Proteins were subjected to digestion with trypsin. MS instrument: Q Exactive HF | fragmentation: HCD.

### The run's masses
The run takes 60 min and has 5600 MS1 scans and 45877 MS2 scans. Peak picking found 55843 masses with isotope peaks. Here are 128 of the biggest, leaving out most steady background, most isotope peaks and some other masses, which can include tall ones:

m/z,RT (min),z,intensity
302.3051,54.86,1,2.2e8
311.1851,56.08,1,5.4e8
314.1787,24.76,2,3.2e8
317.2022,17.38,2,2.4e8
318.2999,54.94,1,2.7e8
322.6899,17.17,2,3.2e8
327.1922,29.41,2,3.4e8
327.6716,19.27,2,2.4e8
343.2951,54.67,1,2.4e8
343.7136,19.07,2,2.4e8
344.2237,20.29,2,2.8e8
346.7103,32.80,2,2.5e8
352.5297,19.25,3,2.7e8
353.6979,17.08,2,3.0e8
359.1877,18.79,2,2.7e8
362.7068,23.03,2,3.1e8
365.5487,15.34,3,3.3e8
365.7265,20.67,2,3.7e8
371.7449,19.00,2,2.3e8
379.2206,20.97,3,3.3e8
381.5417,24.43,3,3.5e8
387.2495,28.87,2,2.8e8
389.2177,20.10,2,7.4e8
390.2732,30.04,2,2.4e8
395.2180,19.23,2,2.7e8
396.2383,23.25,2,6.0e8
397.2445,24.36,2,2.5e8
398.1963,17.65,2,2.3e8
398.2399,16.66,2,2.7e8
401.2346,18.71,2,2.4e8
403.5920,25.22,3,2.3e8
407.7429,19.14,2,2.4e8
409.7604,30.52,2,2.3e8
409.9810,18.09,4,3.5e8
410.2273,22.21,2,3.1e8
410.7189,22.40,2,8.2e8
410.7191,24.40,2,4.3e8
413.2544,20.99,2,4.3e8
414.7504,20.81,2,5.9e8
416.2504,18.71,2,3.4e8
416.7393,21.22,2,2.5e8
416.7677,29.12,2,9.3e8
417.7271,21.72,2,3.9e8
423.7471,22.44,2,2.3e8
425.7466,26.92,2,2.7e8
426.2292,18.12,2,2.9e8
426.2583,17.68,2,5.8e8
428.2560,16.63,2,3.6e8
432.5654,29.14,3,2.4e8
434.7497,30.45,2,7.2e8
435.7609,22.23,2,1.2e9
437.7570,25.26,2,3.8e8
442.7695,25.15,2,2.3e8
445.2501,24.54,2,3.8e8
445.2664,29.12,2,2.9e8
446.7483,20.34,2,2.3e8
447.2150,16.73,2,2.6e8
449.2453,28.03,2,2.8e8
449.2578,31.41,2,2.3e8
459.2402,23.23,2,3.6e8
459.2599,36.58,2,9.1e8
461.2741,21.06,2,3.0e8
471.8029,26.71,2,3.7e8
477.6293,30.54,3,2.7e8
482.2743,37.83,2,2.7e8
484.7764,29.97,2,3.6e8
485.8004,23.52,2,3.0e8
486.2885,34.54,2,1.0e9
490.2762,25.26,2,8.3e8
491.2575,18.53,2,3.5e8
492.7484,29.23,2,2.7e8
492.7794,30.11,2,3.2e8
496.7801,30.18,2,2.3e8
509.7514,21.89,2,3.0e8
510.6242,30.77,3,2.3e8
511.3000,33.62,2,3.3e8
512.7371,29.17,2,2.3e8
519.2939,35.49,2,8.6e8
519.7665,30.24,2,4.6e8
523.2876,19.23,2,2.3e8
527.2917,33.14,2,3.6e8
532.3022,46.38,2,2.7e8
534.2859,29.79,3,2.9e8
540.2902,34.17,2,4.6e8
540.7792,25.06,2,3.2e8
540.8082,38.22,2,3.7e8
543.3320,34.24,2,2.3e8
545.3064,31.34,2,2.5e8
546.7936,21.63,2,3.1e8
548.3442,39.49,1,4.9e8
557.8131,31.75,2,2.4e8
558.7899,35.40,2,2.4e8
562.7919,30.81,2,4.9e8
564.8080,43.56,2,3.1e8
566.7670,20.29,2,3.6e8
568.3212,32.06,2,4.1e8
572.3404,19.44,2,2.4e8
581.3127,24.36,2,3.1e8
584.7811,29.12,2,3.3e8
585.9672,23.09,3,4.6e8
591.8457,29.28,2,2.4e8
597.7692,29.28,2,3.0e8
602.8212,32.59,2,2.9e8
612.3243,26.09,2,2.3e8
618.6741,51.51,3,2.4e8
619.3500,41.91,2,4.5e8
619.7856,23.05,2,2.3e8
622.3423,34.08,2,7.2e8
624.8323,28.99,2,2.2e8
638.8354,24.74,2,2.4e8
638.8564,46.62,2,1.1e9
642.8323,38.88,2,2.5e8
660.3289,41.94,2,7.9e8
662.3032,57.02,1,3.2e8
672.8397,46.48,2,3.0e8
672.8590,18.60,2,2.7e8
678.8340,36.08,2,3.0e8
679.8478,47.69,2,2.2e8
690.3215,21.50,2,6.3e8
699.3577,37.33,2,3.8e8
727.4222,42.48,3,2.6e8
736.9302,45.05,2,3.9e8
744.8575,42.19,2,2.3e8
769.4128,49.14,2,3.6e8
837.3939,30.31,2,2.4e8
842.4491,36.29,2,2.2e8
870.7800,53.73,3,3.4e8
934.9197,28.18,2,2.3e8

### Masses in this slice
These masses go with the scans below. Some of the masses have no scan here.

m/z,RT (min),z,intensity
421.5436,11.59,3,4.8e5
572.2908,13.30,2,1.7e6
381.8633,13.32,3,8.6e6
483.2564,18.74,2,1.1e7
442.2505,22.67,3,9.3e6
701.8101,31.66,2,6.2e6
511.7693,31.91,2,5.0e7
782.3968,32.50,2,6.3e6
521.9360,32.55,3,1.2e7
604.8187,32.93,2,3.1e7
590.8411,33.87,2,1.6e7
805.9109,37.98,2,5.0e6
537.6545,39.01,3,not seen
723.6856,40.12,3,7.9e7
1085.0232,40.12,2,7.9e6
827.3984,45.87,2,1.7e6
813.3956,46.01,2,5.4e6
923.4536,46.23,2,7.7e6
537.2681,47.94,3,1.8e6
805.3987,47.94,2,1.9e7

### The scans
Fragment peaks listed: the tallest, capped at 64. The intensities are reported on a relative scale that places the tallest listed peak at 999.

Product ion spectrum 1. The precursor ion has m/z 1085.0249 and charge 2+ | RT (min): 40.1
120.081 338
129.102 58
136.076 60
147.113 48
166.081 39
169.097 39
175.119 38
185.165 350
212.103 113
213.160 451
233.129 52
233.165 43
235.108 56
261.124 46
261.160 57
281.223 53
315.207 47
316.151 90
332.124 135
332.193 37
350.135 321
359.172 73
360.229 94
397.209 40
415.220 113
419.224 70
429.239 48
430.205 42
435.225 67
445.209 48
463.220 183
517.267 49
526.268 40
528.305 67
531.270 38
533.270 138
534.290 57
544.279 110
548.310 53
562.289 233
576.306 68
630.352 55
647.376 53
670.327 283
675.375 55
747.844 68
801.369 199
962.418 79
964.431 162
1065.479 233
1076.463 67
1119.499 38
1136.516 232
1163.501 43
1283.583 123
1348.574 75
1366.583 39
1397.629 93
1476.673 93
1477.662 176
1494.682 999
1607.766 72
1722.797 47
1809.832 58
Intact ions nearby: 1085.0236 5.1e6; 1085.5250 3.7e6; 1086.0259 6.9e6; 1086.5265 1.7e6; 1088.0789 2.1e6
Candidate: VLFSDLPNFATYMHNSGQK - 99%
Peak assignments:
120.081  imm F
129.102  y1-H2O
136.076  imm Y
147.113  y1
185.165  a2
212.103  internal-PN
213.160  b2
233.165  internal-LF-CO
235.108  internal-FS
261.160  internal-LF
316.151  internal-SDL
332.124  internal-FSD-H2O
332.193  y3
350.135  internal-FSD
359.172  internal-PNF
360.229  b3
419.224  y4
430.205  internal-PNFA
463.220  internal-LFSD
533.270  y5
534.290  a5
544.279  b5-H2O
562.289  b5
647.376  a6
670.327  y6
675.375  b6
747.844  y13^2+
801.369  y7
964.431  y8
1065.479  y9
1119.499  y10-NH3
1136.516  y10
1283.583  y11
1397.629  y12
1476.673  y13-H2O
1477.662  y13-NH3
1494.682  y13
1607.766  y14
1722.797  y15
1809.832  y16

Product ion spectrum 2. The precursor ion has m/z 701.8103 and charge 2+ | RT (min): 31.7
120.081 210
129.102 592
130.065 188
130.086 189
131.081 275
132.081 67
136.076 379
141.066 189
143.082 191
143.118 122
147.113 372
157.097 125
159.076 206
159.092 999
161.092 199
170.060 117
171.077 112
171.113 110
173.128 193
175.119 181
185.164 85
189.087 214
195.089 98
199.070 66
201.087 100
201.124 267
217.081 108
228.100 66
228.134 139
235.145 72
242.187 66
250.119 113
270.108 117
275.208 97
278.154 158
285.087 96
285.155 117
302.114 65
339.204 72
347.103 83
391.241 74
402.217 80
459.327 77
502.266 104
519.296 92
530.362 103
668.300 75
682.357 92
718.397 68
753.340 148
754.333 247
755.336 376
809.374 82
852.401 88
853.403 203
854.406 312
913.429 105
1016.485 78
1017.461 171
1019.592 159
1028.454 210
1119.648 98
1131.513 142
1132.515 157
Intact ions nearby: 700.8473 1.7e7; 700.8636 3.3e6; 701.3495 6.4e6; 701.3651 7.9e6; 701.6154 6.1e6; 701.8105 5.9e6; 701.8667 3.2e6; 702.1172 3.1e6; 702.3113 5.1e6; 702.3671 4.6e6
Candidate: STWDC(cam)AYQIMK - 99%
Peak assignments:
129.102  y1-H2O
130.086  y1-NH3
136.076  imm Y
147.113  y1
159.092  imm W
161.092  a2
171.077  b2-H2O
189.087  b2
278.154  y2
347.103  internal-DC(cam)A
391.241  y3
502.266  y4-NH3
519.296  y4
682.357  y5
913.429  y7
1028.454  y8

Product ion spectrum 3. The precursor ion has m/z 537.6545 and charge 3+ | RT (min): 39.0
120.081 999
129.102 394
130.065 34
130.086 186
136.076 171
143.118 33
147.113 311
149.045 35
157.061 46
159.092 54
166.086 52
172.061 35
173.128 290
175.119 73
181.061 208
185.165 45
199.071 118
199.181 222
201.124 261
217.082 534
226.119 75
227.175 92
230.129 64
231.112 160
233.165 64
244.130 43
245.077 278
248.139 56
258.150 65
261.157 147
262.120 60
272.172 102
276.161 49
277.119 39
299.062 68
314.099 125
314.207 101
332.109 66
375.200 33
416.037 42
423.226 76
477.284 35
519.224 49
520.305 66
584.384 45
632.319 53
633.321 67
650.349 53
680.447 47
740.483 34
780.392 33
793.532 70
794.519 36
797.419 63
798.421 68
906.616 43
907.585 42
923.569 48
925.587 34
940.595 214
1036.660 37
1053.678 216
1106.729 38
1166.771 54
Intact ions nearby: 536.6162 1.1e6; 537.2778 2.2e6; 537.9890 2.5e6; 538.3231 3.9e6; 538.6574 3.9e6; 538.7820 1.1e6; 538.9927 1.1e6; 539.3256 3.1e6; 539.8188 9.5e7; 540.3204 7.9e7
Candidate: DESLILSIRPLINK - 99%
Peak assignments:
129.102  y1-H2O
130.086  y1-NH3
147.113  y1
217.082  a2
244.130  y2-NH3
245.077  b2
261.157  y2
314.099  b3-H2O
314.207  internal-SLI
332.109  b3
740.483  y6
923.569  y8-NH3
940.595  y8
1036.660  y9-NH3
1053.678  y9
1166.771  y10

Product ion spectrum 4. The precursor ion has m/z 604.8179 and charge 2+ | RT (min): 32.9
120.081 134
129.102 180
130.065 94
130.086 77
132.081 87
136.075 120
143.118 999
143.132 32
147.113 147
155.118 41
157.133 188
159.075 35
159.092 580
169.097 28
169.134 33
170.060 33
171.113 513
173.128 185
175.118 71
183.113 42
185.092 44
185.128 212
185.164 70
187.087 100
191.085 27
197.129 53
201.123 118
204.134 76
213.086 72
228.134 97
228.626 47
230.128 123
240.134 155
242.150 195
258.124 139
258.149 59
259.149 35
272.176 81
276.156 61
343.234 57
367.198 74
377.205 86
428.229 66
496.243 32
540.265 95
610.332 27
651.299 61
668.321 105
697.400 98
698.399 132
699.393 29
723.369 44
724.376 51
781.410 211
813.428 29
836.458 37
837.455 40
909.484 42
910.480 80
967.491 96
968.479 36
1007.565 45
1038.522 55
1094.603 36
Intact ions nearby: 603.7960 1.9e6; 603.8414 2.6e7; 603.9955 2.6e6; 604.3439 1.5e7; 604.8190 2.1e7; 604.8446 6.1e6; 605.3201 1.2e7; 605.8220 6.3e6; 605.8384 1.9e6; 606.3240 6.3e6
Candidate: GLAWIQYTEK - 99%
Peak assignments:
129.102  y1-H2O
130.086  y1-NH3
136.075  imm Y
143.118  a2
147.113  y1
157.133  internal-LA-CO
159.092  imm W
171.113  b2
185.128  internal-LA
230.128  internal-AW-CO
242.150  b3
258.124  internal-AW
258.149  y2-H2O
276.156  y2
377.205  y3
428.229  b4
540.265  y4
651.299  y5-NH3
668.321  y5
781.410  y6
967.491  y7
1038.522  y8

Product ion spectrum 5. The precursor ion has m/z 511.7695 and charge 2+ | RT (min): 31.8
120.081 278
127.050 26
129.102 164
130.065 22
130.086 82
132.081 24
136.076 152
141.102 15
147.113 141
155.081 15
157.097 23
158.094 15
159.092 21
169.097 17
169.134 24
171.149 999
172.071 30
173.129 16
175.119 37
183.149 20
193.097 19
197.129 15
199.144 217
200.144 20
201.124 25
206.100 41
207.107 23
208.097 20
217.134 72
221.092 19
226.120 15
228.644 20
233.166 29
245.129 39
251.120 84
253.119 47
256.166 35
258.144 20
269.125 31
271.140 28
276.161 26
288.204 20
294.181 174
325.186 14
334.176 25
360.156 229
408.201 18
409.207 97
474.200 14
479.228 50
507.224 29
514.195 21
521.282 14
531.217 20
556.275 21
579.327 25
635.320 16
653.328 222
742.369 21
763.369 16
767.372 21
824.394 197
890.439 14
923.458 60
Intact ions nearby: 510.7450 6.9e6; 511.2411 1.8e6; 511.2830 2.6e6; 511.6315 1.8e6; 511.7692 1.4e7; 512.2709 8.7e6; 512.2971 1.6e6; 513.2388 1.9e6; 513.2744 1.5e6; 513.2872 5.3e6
Candidate: VVGNPFDFK - 99%
Peak assignments:
120.081  imm F
129.102  y1-H2O
130.086  y1-NH3
147.113  y1
157.097  internal-VG
171.149  a2
172.071  internal-GN
199.144  b2
217.134  internal-PF-CO
245.129  internal-PF
256.166  b3
269.125  internal-GNP
271.140  internal-VGN
294.181  y2
360.156  internal-PFD
409.207  y3
474.200  internal-NPFD
507.224  internal-PFDF
556.275  y4
635.320  y5-H2O
653.328  y5
767.372  y6
824.394  y7
923.458  y8

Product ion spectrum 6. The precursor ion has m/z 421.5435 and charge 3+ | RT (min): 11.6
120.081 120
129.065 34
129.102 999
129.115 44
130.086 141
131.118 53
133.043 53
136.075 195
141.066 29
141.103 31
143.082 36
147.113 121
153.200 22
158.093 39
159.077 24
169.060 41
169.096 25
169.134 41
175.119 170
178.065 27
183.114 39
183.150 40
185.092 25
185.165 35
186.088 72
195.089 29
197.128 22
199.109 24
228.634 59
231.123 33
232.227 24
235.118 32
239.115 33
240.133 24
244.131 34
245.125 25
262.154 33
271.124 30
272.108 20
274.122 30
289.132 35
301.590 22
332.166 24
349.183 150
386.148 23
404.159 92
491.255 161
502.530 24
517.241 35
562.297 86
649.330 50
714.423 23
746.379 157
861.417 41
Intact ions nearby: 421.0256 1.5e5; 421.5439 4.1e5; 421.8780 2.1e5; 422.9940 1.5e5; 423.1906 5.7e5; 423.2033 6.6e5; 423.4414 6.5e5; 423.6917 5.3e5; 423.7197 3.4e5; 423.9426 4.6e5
Candidate: IC(cam)KDPSAAASSR - 99%
Peak assignments:
129.115  imm R
133.043  imm C(cam)
158.093  y1-NH3
175.119  y1
245.125  y2-NH3
262.154  y2
274.122  b2
349.183  y3
404.159  internal-C(cam)KD
491.255  y5
517.241  b4
562.297  y6
649.330  y7
746.379  y8
861.417  y9

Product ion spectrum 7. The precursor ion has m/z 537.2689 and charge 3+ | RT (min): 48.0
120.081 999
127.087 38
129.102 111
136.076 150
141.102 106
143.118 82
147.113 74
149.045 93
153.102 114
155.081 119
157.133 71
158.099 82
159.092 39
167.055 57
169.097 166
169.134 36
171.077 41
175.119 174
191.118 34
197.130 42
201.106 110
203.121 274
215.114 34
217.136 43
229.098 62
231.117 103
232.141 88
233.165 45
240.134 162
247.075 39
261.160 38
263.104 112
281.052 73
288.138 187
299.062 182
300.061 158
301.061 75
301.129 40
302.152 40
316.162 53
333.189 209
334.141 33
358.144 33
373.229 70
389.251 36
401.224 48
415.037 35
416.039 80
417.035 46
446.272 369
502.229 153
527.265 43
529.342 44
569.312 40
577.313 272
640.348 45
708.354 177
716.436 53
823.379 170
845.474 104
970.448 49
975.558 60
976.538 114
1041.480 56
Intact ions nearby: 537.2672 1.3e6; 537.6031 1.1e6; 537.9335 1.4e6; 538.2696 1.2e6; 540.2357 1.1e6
Candidate: MVGLPAAFDMMLTGR - 99%
Peak assignments:
120.081  imm F
141.102  internal-PA-CO
169.097  internal-PA
175.119  y1
203.121  a2
215.114  y2-NH3
231.117  b2
232.141  y2
240.134  internal-PAA
247.075  internal-DM
263.104  internal-FD
288.138  b3
316.162  y3-NH3
333.189  y3
334.141  internal-AFD
373.229  a4
401.224  b4
446.272  y4
502.229  internal-PAAFD
569.312  b6
577.313  y5
640.348  b7
708.354  y6
823.379  y7
970.448  y8
1041.480  y9

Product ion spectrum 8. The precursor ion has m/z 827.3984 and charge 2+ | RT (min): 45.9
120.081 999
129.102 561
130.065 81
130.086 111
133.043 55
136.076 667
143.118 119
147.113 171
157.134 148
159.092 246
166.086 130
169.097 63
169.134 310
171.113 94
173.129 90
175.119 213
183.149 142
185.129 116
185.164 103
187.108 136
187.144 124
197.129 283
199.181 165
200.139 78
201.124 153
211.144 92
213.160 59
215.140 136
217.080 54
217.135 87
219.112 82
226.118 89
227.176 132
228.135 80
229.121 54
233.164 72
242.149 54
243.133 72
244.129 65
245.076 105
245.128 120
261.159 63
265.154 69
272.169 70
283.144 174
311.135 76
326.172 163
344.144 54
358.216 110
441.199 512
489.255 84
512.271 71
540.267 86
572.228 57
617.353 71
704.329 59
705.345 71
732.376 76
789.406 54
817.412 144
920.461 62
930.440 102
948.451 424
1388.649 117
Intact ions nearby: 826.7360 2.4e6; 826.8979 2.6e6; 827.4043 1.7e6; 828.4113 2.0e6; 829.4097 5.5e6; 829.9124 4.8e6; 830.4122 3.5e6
Candidate: no reliable match

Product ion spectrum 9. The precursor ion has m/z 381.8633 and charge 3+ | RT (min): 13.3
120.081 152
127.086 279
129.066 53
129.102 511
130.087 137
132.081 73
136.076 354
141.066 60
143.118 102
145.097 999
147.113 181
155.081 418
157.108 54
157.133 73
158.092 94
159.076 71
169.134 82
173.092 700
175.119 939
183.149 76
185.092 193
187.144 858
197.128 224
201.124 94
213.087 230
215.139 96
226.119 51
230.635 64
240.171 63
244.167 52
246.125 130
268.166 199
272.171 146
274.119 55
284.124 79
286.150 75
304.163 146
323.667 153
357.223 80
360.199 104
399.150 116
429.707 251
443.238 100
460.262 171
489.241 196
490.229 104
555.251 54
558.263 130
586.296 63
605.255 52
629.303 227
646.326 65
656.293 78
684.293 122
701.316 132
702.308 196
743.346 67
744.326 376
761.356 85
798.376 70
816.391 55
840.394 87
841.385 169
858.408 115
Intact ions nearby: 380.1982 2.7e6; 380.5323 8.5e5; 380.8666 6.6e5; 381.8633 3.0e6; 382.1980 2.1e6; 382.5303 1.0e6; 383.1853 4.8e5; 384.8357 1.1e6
Candidate: ATLPDADRER - 99%
Peak assignments:
145.097  a2
155.081  b2-H2O
157.108  y1-H2O
158.092  y1-NH3
173.092  b2
175.119  y1
185.092  internal-PD-CO
187.144  internal-TL-CO
197.128  internal-TL-H2O
213.087  internal-PD
215.139  internal-TL
230.635  y3^2+
268.166  b3-H2O
284.124  internal-PDA
286.150  y2-H2O
304.163  y2
323.667  y5^2+
399.150  internal-PDAD
429.707  y7^2+
443.238  y3-NH3
460.262  y3
555.251  internal-PDADR
558.263  y4-NH3
629.303  y5-NH3
646.326  y5
684.293  internal-PDADRE
743.346  y6-H2O
744.326  y6-NH3
761.356  y6
840.394  y7-H2O
841.385  y7-NH3
858.408  y7

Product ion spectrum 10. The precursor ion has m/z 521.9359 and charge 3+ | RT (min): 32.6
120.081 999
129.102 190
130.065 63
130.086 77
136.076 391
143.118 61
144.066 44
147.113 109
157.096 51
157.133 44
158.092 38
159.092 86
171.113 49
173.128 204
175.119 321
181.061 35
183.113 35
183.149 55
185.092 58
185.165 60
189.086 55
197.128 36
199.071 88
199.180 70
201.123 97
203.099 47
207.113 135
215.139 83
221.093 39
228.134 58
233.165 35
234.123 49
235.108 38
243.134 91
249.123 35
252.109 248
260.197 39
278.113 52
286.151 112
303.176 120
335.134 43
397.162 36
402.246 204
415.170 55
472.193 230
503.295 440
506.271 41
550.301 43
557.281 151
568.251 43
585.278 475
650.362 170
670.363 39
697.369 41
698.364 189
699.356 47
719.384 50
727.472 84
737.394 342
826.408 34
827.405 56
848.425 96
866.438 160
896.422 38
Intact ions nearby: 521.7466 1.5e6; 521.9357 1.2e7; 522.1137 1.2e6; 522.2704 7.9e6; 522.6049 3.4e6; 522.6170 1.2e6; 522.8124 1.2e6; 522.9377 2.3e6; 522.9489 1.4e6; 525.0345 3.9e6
Candidate: HNYGILESFTVQR - 99%
Peak assignments:
120.081  imm F
136.076  imm Y
143.118  internal-GI-CO
158.092  y1-NH3
171.113  internal-GI
173.128  internal-TV-CO
175.119  y1
183.113  internal-TV-H2O
201.123  internal-TV
207.113  internal-SF-CO
215.139  internal-LE-CO
221.093  internal-YG
228.134  internal-VQ
235.108  internal-SF
243.134  internal-LE
249.123  internal-FT
252.109  b2
278.113  internal-NY
286.151  y2-NH3
303.176  y2
335.134  internal-NYG
397.162  b3-H2O
402.246  y3
415.170  b3
472.193  b4
503.295  y4
557.281  a5
568.251  b5-NH3
585.278  b5
650.362  y5
670.363  a6
698.364  b6
719.384  y6-H2O
737.394  y6
827.405  b7
848.425  y7-H2O
866.438  y7
896.422  b8-H2O

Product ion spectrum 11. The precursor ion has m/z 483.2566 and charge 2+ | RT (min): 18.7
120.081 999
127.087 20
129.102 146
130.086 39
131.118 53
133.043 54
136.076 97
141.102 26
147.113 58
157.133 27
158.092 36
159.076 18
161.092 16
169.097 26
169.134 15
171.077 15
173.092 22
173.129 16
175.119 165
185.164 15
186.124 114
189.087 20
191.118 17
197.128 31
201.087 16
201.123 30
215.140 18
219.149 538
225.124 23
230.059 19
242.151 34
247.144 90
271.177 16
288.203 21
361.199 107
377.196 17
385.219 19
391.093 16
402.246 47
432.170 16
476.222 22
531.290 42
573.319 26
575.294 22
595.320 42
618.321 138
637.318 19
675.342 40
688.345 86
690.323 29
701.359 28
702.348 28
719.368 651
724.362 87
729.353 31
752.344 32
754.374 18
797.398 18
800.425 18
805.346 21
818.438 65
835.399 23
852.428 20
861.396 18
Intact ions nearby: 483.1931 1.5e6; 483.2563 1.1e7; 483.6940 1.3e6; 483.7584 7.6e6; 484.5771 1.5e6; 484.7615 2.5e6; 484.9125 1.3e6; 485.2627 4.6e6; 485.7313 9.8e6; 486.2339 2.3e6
Candidate: FVTSENLR - 99%
Peak assignments:
120.081  imm F
158.092  y1-NH3
161.092  internal-TS-CO
171.077  internal-TS-H2O
173.129  internal-VT-CO
175.119  y1
189.087  internal-TS
201.123  internal-VT
219.149  a2
247.144  b2
271.177  y2-NH3
288.203  y2
385.219  y3-NH3
402.246  y3
432.170  internal-TSEN
531.290  y4
618.321  y5
701.359  y6-H2O
702.348  y6-NH3
719.368  y6
800.425  y7-H2O
818.438  y7

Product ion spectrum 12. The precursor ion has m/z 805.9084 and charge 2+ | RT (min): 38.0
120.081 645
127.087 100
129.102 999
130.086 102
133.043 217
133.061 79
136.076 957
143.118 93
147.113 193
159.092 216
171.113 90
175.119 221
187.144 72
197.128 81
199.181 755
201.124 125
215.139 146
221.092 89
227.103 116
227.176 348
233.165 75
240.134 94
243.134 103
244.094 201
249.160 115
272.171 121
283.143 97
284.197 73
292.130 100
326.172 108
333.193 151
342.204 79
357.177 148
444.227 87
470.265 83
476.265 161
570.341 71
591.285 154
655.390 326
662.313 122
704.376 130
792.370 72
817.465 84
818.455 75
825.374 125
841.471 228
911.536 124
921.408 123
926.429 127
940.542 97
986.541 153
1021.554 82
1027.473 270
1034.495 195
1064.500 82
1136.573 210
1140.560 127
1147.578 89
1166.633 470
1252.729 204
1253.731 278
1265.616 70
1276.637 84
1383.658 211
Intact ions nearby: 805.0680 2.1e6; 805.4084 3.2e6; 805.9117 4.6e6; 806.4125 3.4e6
Candidate: LIDQLTTYAEEWK selected as M+1 - 99%
Peak assignments:
129.102  y1-H2O
130.086  y1-NH3
136.076  imm Y
147.113  y1
159.092  imm W
199.181  a2
227.176  b2
333.193  y2
342.204  b3
357.177  internal-IDQ
444.227  y3-H2O
470.265  b4
591.285  y4
662.313  y5
825.374  y6
926.429  y7
1027.473  y8
1140.560  y9
1383.658  y11

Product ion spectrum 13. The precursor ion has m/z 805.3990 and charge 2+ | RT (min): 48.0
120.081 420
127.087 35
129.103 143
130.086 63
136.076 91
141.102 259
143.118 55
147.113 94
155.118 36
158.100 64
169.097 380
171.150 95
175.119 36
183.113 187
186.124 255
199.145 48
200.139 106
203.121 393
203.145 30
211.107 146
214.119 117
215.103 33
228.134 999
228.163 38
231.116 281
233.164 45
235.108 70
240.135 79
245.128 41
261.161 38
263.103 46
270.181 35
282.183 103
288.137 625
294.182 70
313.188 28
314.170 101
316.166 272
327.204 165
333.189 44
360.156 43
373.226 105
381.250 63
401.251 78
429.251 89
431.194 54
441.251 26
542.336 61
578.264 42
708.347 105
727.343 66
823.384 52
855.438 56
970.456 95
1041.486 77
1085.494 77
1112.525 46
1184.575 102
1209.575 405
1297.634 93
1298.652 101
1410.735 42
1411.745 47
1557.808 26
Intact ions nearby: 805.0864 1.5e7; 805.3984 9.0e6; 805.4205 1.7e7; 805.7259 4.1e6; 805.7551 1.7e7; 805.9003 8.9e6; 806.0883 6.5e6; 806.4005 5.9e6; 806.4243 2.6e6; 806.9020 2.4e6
The same neutral mass as scan 7, in a different charge state and at about the same time. Recurring here: that scan's b2, b3, y1, y3, y6, y7, y8 and y9.
Candidate: MVGLPAAFDMMLTGR - 99%
Peak assignments:
120.081  imm F
175.119  y1
203.121  a2
231.116  b2
240.135  internal-PAA
270.181  internal-VGL
282.183  internal-LPA
288.137  b3
316.166  y3-NH3
333.189  y3
429.251  y4-NH3
708.347  y6
823.384  y7
970.456  y8
1041.486  y9
1112.525  y10
1209.575  y11

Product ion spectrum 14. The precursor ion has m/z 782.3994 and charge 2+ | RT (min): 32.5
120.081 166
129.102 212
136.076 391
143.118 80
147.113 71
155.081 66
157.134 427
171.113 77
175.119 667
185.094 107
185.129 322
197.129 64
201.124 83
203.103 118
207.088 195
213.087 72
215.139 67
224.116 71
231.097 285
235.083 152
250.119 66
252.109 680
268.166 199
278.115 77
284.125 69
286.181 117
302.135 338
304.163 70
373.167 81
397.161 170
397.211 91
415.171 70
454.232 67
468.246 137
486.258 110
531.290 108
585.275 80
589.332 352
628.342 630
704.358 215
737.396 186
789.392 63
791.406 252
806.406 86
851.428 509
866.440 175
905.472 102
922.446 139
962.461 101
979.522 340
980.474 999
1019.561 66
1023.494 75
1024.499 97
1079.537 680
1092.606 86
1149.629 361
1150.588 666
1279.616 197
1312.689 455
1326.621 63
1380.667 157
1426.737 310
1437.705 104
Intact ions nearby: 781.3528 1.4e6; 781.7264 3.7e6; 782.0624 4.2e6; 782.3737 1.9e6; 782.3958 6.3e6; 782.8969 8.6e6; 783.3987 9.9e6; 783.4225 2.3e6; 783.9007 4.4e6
The same neutral mass as scan 10, at another charge and at about the same time. Recurring here: scan 10's b2, b3, b5, y1, y6 and y7.
Candidate: HNYGILESFTVQR - 99%
Peak assignments:
120.081  imm F
136.076  imm Y
175.119  y1
224.116  a2
235.083  b2-NH3
252.109  b2
397.161  b3-H2O
415.171  b3
585.275  b5
737.396  y6
866.440  y7
979.522  y8
1092.606  y9
1149.629  y10
1312.689  y11
1426.737  y12

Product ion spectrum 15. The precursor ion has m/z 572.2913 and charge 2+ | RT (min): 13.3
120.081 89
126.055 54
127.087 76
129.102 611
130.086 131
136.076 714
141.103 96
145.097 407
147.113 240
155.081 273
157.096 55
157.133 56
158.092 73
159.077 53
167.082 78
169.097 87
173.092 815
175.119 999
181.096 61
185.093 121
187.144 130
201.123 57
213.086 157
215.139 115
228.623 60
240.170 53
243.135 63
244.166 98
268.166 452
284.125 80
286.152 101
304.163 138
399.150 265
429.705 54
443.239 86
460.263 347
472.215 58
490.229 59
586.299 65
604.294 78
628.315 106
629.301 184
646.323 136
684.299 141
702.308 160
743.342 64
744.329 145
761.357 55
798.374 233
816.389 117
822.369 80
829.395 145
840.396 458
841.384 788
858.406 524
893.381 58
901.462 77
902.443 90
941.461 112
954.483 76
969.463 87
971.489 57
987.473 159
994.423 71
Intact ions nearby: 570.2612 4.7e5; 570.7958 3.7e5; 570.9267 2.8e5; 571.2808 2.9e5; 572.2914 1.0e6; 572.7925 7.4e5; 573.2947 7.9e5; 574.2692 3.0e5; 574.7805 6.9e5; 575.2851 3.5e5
Same neutral mass as scan 9, at another charge and at about the same time. Recurring here: that scan's b2, y1, y2, y3, y5, y6, y7 and y7^2+.
Candidate: ATLPDADRER - 99%
Peak assignments:
145.097  a2
155.081  b2-H2O
158.092  y1-NH3
173.092  b2
175.119  y1
185.093  internal-PD-CO
187.144  internal-TL-CO
213.086  internal-PD
215.139  internal-TL
268.166  b3-H2O
284.125  internal-PDA
286.152  y2-H2O
304.163  y2
399.150  internal-PDAD
429.705  y7^2+
443.239  y3-NH3
460.263  y3
472.215  internal-ADRE
628.315  y5-H2O
629.301  y5-NH3
646.323  y5
684.299  internal-PDADRE
743.342  y6-H2O
744.329  y6-NH3
761.357  y6
840.396  y7-H2O
841.384  y7-NH3
858.406  y7
969.463  b9
971.489  y8

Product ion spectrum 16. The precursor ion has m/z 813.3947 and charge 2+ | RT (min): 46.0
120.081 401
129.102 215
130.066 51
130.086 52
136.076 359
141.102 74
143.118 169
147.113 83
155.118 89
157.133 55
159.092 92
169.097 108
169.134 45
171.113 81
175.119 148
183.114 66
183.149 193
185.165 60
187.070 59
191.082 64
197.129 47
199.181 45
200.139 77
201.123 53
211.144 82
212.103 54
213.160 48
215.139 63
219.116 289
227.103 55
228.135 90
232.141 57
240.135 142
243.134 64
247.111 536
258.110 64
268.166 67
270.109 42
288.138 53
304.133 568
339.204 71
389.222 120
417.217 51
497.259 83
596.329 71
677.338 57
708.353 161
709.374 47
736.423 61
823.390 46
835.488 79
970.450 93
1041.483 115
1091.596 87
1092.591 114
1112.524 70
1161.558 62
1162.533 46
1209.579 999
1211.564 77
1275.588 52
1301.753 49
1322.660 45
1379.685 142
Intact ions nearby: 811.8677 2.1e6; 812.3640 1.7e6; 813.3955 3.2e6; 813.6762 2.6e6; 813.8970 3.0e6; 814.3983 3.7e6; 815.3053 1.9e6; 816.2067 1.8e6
Against scan 7, the neutral mass is about 15.99 Da heavier. The peaks in common include that scan's y1, y2, y6, y8 and y9. Shifted by that mass: scan 7's b2 to 247.111, b3 to 304.133, b4 to 417.217.
Candidate: M(ox)VGLPAAFDMMLTGR - 99%
Peak assignments:
120.081  imm F
141.102  internal-PA-CO
143.118  internal-GL-CO
169.097  internal-PA
171.113  internal-GL
175.119  y1
183.114  b2-CH4SO
183.149  internal-LP-CO
197.129  internal-LT-H2O
211.144  internal-LP
215.139  internal-LT
219.116  a2
232.141  y2
240.135  b3-CH4SO
247.111  b2
268.166  internal-GLP
304.133  b3
339.204  internal-GLPA
389.222  a4
417.217  b4
708.353  y6
970.450  y8
1041.483  y9
1112.524  y10
1209.579  y11
1275.588  b12-H2O
1322.660  y12
1379.685  y13

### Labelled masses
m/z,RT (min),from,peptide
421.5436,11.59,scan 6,IC(cam)KDPSAAASSR
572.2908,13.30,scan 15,ATLPDADRER
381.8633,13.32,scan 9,ATLPDADRER
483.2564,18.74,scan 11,FVTSENLR
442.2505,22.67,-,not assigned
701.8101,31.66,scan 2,STWDC(cam)AYQIMK
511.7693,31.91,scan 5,VVGNPFDFK
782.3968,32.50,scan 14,HNYGILESFTVQR
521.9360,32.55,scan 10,HNYGILESFTVQR
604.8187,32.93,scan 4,GLAWIQYTEK
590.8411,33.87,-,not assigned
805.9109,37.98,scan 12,LIDQLTTYAEEWK selected as M+1
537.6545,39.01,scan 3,DESLILSIRPLINK
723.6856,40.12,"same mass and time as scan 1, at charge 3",VLFSDLPNFATYMHNSGQK
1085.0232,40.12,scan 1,VLFSDLPNFATYMHNSGQK
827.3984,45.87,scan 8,not assigned
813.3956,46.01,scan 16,M(ox)VGLPAAFDMMLTGR
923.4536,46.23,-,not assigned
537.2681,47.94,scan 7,MVGLPAAFDMMLTGR
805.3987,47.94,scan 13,MVGLPAAFDMMLTGR